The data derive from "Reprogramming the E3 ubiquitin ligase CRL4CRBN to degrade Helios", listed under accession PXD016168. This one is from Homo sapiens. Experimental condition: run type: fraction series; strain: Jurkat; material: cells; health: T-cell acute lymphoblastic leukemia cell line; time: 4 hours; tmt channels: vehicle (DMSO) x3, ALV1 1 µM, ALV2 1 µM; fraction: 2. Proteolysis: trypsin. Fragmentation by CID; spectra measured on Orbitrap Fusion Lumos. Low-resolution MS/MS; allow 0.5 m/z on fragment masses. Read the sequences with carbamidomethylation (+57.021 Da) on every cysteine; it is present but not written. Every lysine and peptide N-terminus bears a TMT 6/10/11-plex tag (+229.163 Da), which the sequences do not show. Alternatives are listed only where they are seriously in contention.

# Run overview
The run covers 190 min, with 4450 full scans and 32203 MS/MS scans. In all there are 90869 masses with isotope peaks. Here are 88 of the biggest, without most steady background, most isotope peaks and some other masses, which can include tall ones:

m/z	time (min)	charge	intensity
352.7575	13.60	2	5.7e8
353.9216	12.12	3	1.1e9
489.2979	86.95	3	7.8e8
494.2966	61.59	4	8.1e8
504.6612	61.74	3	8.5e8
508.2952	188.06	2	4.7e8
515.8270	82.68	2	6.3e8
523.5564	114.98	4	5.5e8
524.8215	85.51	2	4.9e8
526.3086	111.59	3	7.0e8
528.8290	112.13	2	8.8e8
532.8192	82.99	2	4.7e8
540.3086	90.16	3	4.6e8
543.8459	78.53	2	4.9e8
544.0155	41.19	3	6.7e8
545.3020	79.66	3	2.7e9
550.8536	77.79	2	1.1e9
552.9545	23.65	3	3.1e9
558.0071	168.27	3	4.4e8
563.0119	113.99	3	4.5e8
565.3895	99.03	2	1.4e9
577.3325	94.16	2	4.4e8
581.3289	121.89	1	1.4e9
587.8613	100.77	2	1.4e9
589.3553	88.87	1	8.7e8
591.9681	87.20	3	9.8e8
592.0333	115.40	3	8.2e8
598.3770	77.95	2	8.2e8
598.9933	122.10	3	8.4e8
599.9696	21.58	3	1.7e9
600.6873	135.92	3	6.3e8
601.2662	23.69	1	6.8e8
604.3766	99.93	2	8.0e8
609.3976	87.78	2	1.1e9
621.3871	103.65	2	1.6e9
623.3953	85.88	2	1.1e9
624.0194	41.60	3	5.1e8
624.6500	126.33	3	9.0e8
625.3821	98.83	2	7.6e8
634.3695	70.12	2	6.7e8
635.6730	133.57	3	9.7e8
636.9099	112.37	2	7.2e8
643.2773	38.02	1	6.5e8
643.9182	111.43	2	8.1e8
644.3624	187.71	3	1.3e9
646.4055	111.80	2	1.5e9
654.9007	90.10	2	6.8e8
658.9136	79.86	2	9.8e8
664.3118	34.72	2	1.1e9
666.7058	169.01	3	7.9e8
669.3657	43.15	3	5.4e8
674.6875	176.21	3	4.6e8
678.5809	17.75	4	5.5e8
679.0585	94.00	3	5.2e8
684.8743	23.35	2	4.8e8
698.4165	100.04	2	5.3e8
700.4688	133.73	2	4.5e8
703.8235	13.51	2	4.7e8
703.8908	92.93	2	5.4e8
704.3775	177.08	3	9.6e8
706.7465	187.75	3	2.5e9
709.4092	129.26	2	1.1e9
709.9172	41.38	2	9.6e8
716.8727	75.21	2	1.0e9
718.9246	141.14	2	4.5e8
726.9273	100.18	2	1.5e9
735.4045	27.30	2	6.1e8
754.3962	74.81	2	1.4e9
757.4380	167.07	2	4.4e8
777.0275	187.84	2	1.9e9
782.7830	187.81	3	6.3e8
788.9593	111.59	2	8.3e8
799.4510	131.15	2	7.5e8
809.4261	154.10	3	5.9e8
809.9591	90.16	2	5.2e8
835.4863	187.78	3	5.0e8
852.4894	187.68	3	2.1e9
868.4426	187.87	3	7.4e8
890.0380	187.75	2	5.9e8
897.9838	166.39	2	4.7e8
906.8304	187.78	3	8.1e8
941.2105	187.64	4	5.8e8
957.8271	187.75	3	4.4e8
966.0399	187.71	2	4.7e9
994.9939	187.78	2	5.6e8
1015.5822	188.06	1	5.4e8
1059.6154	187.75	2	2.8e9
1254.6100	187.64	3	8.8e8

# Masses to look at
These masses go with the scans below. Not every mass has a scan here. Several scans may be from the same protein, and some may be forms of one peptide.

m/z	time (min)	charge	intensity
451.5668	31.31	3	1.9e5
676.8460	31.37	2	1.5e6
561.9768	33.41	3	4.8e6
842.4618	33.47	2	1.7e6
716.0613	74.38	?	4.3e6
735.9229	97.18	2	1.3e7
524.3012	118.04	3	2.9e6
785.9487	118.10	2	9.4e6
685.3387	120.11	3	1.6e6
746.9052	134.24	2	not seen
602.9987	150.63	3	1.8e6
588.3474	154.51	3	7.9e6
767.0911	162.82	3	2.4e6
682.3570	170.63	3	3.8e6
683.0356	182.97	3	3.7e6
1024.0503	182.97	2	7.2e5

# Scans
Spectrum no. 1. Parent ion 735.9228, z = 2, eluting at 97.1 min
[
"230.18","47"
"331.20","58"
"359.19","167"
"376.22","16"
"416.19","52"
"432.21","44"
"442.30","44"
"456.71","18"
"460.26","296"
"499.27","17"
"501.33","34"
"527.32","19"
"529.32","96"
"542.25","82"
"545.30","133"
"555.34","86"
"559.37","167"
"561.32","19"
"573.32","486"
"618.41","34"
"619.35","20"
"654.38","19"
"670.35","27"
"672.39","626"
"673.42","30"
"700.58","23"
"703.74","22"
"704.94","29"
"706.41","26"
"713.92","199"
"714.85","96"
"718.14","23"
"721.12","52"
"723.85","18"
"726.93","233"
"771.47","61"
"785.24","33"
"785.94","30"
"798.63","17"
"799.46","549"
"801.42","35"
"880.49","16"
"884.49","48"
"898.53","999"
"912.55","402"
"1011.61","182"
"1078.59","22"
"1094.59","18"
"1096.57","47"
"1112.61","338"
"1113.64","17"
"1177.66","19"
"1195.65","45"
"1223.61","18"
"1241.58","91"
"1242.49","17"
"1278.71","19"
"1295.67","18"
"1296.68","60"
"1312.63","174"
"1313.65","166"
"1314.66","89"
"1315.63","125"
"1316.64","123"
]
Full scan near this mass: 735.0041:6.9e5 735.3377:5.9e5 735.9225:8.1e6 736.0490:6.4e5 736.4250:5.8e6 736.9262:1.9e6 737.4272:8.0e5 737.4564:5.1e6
Ions assigned:
- y5, 559.37
- y6 +L, 672.39
- y7 +E, 801.42
- y8 +P, 898.53
- y9 +L, 1011.61
- y10 +T, 1112.61
- b1 +E, 359.19
- b2 +T, 460.26
- b3 +L, 573.32
- b4 +P, 670.35
- b5 +E, 799.46
- b6 +L, 912.55
- b8 +PS, 1096.57
- b9 +V, 1195.65
- b10 +T, 1296.68
- y5-NH3, 542.25
- y6-H2O, 654.38
- y8-H2O, 880.49
- y10-H2O, 1094.59
- b2-H2O, 442.30
- b3-H2O, 555.34
- b8-H2O, 1078.59
- b9-H2O, 1177.66
- b10-H2O, 1278.71
- a1, 331.20
- a2, 432.21
- a3, 545.30
- a5, 771.47
- a6, 884.49
- precursor-H2O++, 726.93
- y6 isotope, 673.42
- y10 isotope, 1113.64
Potential peptides:
#1 ETLPELPSVTR - 99%
From: Glutamyl-tRNA(Gln) amidotransferase subunit B, mitochondrial (GATB, O75879)

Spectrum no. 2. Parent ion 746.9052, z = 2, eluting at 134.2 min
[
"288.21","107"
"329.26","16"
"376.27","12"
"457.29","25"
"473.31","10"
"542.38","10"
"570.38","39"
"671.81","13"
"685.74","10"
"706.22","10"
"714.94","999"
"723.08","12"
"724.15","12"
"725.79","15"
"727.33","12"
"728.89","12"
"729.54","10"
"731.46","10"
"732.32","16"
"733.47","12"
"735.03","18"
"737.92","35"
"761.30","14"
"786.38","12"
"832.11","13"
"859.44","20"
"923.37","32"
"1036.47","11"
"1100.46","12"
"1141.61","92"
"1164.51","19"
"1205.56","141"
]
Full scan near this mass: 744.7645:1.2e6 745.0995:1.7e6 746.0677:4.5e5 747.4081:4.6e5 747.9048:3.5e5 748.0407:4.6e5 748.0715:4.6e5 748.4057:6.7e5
Ions assigned:
- y2 +LR, 288.21
- y7, 923.37
- b2 +VQ, 457.29
- b3 +L, 570.38
- b8, 1205.56
- precursor-H2O++, 737.92
Potential peptides:
#1 VQLPFM[+15.9949]EDLR - 65%
From: X-ray repair cross-complementing protein 5 (XRCC5, P13010), if the peptide is right

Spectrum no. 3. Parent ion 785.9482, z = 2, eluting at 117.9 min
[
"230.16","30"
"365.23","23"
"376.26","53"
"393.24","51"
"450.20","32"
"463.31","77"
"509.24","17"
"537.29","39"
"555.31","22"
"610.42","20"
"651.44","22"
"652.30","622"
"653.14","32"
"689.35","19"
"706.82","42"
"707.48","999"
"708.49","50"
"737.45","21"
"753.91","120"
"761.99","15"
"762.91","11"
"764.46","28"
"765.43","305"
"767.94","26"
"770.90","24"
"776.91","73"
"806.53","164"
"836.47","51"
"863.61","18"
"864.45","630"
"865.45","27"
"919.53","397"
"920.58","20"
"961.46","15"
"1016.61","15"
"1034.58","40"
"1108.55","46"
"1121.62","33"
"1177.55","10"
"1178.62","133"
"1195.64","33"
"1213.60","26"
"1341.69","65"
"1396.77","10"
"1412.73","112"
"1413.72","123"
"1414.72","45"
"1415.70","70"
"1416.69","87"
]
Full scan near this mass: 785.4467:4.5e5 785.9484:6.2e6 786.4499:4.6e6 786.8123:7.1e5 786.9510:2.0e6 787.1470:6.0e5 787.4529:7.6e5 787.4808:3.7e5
Ions assigned:
- y1 +K, 376.26
- y2 +S, 463.31
- y3 +F, 610.42
- y4 +P, 707.48
- y5 +V, 806.53
- y6 +I, 919.53
- y7 +D, 1034.58
- y8 +S, 1121.62
- y9 +G, 1178.62
- b1 +Y, 393.24
- b2 +G, 450.20
- b3 +S, 537.29
- b4 +D, 652.30
- b5 +I, 765.43
- b6 +V, 864.45
- b7 +P, 961.46
- b8 +F, 1108.55
- b9 +S, 1195.64
- y4-H2O, 689.35
- y7-H2O, 1016.61
- b9-H2O, 1177.55
- a1, 365.23
- a3, 509.24
- a5, 737.45
- a6, 836.47
- precursor-H2O++, 776.91
- b4 isotope, 653.14
- y4 isotope, 708.49
- b6 isotope, 865.45
- y6 isotope, 920.58
Potential peptides:
#1 YGSDIVPFSK - 99%
From: X-ray repair cross-complementing protein 5 (XRCC5, P13010)

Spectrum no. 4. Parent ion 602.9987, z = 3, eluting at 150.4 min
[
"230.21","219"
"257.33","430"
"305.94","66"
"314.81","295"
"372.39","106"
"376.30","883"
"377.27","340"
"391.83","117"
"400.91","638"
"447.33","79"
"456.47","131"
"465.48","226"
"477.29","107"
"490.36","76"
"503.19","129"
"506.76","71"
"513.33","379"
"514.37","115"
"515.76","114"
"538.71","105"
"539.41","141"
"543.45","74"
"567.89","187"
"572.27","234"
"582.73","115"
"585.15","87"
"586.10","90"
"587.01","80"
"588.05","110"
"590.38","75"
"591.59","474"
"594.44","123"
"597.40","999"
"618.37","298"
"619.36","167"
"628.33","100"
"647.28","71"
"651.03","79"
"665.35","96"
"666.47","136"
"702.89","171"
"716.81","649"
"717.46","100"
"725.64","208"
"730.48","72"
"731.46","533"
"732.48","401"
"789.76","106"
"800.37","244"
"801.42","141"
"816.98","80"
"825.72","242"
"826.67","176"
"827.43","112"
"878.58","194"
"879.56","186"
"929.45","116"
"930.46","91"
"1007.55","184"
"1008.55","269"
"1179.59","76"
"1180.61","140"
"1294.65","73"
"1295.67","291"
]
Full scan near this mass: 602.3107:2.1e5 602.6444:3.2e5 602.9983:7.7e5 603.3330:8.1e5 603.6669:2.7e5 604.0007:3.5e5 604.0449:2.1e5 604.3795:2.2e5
Ions assigned:
- y1 +K, 376.30
- y2 +H, 513.33
- y2++, 257.33
- y3 +D, 628.33
- y3++, 314.81
- y4++ +D, 372.39
- y5 +G, 800.37
- y5++, 400.91
- y6 +E, 929.45
- y6++, 465.48
- y7++ +F, 538.71
- b2 +FL, 490.36
- b3 +Q, 618.37
- b4 +L, 731.46
- b5 +F, 878.58
- b6 +E, 1007.55
- b8 +GD, 1179.59
- b9 +D, 1294.65
- b10++ +H, 716.81
- y2 isotope, 514.37
- y5 isotope, 801.42
Potential peptides:
#1 FLQLFEGDDHK - 99%
From: Adenylosuccinate lyase (ADSL, P30566)

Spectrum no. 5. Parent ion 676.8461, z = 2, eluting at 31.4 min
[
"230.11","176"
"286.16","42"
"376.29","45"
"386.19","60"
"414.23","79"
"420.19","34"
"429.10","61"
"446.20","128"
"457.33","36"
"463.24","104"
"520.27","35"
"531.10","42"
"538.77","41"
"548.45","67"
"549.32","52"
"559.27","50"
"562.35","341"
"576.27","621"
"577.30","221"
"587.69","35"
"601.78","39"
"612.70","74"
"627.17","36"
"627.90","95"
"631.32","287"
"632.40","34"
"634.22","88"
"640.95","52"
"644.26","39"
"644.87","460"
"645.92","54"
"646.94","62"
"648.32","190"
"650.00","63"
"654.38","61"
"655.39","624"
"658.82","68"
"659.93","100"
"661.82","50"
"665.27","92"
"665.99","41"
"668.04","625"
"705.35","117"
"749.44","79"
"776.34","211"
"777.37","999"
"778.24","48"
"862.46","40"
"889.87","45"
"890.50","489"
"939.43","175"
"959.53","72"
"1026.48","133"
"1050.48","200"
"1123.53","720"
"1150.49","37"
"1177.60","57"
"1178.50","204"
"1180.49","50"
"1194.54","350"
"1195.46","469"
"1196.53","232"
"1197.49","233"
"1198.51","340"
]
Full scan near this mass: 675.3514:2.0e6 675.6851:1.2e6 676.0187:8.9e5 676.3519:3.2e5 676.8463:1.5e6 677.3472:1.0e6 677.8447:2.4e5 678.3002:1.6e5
Ions assigned:
- y3 +CQR, 463.24
- y4 +I, 576.27
- y5 +E, 705.35
- y6 +A, 776.34
- y7 +Y, 939.43
- y8 +S, 1026.48
- b2 +PS, 414.23
- b3 +Y, 577.30
- b4 +A, 648.32
- b5 +E, 777.37
- b6 +I, 890.50
- b7 +C, 1050.48
- b8 +Q, 1178.50
- y2-NH3, 286.16
- y3-NH3, 446.20
- b4-NH3, 631.32
- a2, 386.19
- a5, 749.44
- a6, 862.46
- precursor-H2O++, 668.04
- b4-NH3 isotope, 632.40
- b5 isotope, 778.24
Potential peptides:
#1 PSYAEICQR - 99%
From: La-related protein 4B (LARP4B, Q92615)

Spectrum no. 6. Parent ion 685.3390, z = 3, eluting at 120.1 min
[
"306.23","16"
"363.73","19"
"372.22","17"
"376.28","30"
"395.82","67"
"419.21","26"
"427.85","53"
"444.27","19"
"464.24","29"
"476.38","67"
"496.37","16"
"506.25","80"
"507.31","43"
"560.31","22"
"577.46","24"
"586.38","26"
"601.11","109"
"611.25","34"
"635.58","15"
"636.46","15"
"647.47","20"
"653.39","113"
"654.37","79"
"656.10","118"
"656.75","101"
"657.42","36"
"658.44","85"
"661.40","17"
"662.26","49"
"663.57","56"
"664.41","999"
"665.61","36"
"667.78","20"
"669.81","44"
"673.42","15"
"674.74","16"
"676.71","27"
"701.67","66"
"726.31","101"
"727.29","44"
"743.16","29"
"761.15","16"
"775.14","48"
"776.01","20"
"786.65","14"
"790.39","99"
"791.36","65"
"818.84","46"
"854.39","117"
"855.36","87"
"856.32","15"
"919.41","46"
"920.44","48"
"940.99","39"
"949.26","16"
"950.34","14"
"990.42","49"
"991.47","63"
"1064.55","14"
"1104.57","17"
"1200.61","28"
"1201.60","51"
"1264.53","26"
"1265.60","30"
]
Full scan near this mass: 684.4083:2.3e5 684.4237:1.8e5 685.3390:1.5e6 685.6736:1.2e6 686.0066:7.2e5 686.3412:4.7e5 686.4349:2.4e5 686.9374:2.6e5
Ions assigned:
- y3 +PFR, 419.21
- y4 +S, 506.25
- y5 +F, 653.39
- y6 +H, 790.39
- y6++, 395.82
- y7 +E, 919.41
- y8 +A, 990.42
- y10 +PL, 1200.61
- y10++, 601.11
- y11++ +Q, 664.41
- b2 +SF, 464.24
- b3 +M[+15.9949], 611.25
- b4 +D, 726.31
- b5 +Q, 854.39
- b7 +PL, 1064.55
- b9 +AE, 1264.53
- y11-H2O++, 656.10
- b4 isotope, 727.29
- y6 isotope, 791.36
Potential peptides:
#1 SFM[+15.9949]DQPLAEHFSPFR - 99%
From: S-phase kinase-associated protein 2 (SKP2, Q13309)

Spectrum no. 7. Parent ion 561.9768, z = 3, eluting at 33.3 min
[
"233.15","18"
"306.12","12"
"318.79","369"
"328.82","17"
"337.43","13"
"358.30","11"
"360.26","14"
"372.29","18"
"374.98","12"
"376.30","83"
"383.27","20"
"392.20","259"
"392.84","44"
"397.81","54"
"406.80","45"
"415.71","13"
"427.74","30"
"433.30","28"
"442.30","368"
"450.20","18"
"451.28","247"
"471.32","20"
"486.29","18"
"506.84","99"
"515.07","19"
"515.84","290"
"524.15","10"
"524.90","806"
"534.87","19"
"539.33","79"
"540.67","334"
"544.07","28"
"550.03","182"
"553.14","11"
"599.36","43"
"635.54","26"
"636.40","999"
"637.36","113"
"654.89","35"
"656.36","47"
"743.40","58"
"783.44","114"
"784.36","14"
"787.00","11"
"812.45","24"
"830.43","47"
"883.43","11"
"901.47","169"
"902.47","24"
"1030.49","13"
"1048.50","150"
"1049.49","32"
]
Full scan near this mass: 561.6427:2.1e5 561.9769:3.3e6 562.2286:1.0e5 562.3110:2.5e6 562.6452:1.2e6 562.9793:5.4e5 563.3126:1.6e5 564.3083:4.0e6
Ions assigned:
- y1 +K, 376.30
- y2 +Y, 539.33
- y3 +P, 636.40
- y3++, 318.79
- y4 +M[+15.9949], 783.44
- y4++, 392.20
- y5++ +A, 427.74
- y6++ +S, 471.32
- b3 +QQI, 599.36
- b4 +G, 656.36
- b5 +S, 743.40
- b6 +S, 830.43
- b7 +A, 901.47
- b7++, 451.28
- b8 +M[+15.9949], 1048.50
- b8++, 524.90
- b6-H2O, 812.45
- b6-H2O++, 406.80
- b7-H2O++, 442.30
- b8-H2O++, 515.84
- y3 isotope, 637.36
- y4 isotope, 784.36
- b7 isotope, 902.47
- b8 isotope, 1049.49
Potential peptides:
#1 QQIGSSAM[+15.9949]PYK - 99%
From: Adenylosuccinate lyase (ADSL, P30566)

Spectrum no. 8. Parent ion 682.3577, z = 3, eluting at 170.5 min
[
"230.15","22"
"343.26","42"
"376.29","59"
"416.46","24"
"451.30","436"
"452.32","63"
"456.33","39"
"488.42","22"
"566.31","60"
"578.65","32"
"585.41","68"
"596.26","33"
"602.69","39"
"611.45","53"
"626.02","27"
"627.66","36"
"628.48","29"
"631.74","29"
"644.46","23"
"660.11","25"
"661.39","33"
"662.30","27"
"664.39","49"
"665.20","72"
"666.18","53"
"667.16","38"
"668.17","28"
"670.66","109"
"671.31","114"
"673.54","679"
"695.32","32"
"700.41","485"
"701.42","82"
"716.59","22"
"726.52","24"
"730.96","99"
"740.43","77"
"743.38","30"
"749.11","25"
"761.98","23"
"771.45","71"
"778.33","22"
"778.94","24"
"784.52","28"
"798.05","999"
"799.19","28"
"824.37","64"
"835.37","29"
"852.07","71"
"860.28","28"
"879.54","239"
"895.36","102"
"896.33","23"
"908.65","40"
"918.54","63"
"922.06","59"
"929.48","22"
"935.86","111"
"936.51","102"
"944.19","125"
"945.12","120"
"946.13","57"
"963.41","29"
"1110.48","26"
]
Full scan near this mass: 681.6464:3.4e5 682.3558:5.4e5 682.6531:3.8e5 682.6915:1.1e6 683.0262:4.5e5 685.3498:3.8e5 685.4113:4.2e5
Ions assigned:
- y3 +YIR, 451.30
- y4 +D, 566.31
- y5 +E, 695.32
- y6 +E, 824.37
- y10++, 673.54
- y11++ +D, 730.96
- y13++ +LE, 852.07
- b1 +L, 343.26
- b2 +L, 456.33
- b3 +E, 585.41
- b4 +D, 700.41
- b5 +A, 771.45
- b6 +F, 918.54
- b8++ +FR, 611.45
- b10++ +EE, 740.43
- b11++ +D, 798.05
- b12++ +Y, 879.54
- b13++ +I, 935.86
- y3 isotope, 452.32
- b4 isotope, 701.42
Potential peptides:
#1 LLEDAFFREEDYIR - 99%
From: Probable ATP-dependent RNA helicase DHX34 (DHX34, Q14147)

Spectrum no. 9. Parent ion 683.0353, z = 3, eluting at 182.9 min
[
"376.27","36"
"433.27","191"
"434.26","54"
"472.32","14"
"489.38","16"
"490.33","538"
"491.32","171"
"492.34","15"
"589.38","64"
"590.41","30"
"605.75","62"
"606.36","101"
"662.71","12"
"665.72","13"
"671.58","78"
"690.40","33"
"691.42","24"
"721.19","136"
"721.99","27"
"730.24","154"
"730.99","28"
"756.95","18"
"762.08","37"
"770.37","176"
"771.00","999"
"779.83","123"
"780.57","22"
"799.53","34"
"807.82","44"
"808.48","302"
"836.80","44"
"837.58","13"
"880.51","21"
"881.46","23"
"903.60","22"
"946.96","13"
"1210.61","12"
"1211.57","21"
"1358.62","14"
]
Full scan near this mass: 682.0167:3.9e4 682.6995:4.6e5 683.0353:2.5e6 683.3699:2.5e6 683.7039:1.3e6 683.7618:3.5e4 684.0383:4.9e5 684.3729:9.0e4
Ions assigned:
- y1 +K, 376.27
- y2 +G, 433.27
- y3 +G, 490.33
- y4 +V, 589.38
- y5 +T, 690.40
- b6, 880.51
- b9 +SNE, 1210.61
- b9++, 605.75
- b11++ +FT, 730.24
- b12++ +V, 779.83
- b13++ +G, 807.82
- y3-H2O, 472.32
- b11-H2O++, 721.19
- b12-H2O++, 770.37
- y2 isotope, 434.26
- y3 isotope, 491.32
- y4 isotope, 590.41
Potential peptides:
#1 IADFGFSNEFTVGGK - 99%
From: MAP/microtubule affinity-regulating kinase 3 (MARK3, P27448)

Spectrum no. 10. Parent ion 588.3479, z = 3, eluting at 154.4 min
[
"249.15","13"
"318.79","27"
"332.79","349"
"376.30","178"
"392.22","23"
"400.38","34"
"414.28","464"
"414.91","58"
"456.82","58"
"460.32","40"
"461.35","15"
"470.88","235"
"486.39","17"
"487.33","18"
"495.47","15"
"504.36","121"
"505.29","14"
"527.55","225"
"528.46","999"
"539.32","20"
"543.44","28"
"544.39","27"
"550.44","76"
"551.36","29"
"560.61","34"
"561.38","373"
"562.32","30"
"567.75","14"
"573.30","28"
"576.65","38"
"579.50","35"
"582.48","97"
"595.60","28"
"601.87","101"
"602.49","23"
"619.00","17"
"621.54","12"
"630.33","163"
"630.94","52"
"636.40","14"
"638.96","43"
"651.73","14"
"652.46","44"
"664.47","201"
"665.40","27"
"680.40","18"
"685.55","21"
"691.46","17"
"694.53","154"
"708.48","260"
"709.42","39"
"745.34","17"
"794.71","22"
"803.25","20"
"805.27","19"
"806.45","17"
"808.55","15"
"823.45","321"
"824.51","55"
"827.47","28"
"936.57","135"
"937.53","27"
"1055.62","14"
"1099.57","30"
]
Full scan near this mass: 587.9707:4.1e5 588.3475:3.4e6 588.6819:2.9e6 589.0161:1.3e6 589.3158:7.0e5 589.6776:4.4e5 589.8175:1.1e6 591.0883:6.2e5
Ions assigned:
- y1 +K, 376.30
- y2 +Q, 504.36
- y3 +G, 561.38
- y4 +F, 708.48
- y5 +D, 823.45
- y6 +L, 936.57
- y7 +Y, 1099.57
- y7++, 550.44
- b3 +ALL, 527.55
- b4 +H, 664.47
- b4++, 332.79
- b5 +Y, 827.47
- b6++ +L, 470.88
- b7 +D, 1055.62
- b7++, 528.46
- b8++ +F, 601.87
- b9++ +G, 630.33
- b10++ +Q, 694.53
- y3-H2O, 543.44
- b10-H2O++, 685.55
- b2 or b5++, 414.28
- precursor-H2O+++, 582.48
- y2 isotope, 505.29
- y3 isotope, 562.32
- b4 isotope, 665.40
- y4 isotope, 709.42
- y5 isotope, 824.51
- y6 isotope, 937.53
Potential peptides:
#1 ALLHYLDFGQK - 99%
From: Probable ATP-dependent RNA helicase DHX34 (DHX34, Q14147)

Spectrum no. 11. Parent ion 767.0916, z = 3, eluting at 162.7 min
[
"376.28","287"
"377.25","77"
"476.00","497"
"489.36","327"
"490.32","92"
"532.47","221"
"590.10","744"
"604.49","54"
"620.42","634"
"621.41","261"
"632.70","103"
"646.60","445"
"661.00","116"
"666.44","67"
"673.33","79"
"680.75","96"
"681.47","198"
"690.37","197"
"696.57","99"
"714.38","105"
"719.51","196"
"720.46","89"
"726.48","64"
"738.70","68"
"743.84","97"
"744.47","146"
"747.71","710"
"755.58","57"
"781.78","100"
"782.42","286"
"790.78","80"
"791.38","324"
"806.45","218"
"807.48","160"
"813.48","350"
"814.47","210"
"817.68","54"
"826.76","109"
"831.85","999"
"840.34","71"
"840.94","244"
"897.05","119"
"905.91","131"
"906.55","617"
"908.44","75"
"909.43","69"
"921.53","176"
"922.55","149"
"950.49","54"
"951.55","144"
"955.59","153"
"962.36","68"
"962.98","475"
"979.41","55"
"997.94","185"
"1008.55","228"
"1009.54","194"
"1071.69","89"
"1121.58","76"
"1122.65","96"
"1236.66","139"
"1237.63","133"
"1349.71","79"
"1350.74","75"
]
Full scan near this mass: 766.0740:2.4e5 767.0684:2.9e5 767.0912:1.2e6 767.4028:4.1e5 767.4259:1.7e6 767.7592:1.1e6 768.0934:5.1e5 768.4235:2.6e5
Ions assigned:
- y1 +K, 376.28
- y2 +L, 489.36
- y3 +M, 620.42
- y4 +V, 719.51
- y5 +S, 806.45
- y6 +D, 921.53
- y7 +S, 1008.55
- y8 +L, 1121.58
- y9 +D, 1236.66
- y10 +L, 1349.71
- y11++ +H, 743.84
- y15++, 955.59
- b4, 714.38
- b5 +V, 813.48
- b6 +H, 950.49
- b6++, 476.00
- b7++ +L, 532.47
- b8++ +D, 590.10
- b9++ +L, 646.60
- b11++ +SD, 747.71
- b12++ +S, 791.38
- b13++ +V, 840.34
- b14++ +M, 905.91
- b15++ +L, 962.98
- y10-H2O++, 666.44
- b14-H2O++, 897.05
- y1 isotope, 377.25
- y2 isotope, 490.32
- y3 isotope, 621.41
- y4 isotope, 720.46
- b5 isotope, 814.47
- y9 isotope, 1237.63
- y10 isotope, 1350.74
Potential peptides:
#1 CPNLVHLDLSDSVMLK - 99%
From: S-phase kinase-associated protein 2 (SKP2, Q13309)

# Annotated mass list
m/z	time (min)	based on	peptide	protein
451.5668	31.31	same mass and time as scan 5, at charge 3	PSYAEICQR	LARP4B
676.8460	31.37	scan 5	PSYAEICQR	LARP4B
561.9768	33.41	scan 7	QQIGSSAM[+15.9949]PYK	ADSL
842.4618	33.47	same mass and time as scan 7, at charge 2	QQIGSSAM[+15.9949]PYK	ADSL
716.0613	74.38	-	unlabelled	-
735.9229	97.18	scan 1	ETLPELPSVTR	GATB
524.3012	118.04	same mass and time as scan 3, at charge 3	YGSDIVPFSK	XRCC5
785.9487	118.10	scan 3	YGSDIVPFSK	XRCC5
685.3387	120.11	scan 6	SFM[+15.9949]DQPLAEHFSPFR	SKP2
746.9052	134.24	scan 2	VQLPFM[+15.9949]EDLR (uncertain)	XRCC5, if the peptide is right
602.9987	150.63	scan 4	FLQLFEGDDHK	ADSL
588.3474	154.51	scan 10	ALLHYLDFGQK	DHX34
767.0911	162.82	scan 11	CPNLVHLDLSDSVMLK	SKP2
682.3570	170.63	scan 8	LLEDAFFREEDYIR	DHX34
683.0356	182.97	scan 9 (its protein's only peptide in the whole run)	IADFGFSNEFTVGGK	MARK3 (rests on one peptide)
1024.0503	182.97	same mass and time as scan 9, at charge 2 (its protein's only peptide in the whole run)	IADFGFSNEFTVGGK	MARK3 (rests on one peptide)

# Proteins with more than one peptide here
- Scans 4 and 7: 2 peptides of Adenylosuccinate lyase (ADSL, P30566). These scans cover residues 208-218 and 285-295 of its 484 residues.
- Scans 6 and 11: 2 peptides of S-phase kinase-associated protein 2 (SKP2, Q13309). These scans cover residues 168-182 and 309-324 of its 424 residues.
- Scans 8 and 10: 2 peptides of Probable ATP-dependent RNA helicase DHX34 (DHX34, Q14147). These scans cover residues 38-51 and 136-146 of its 1143 residues.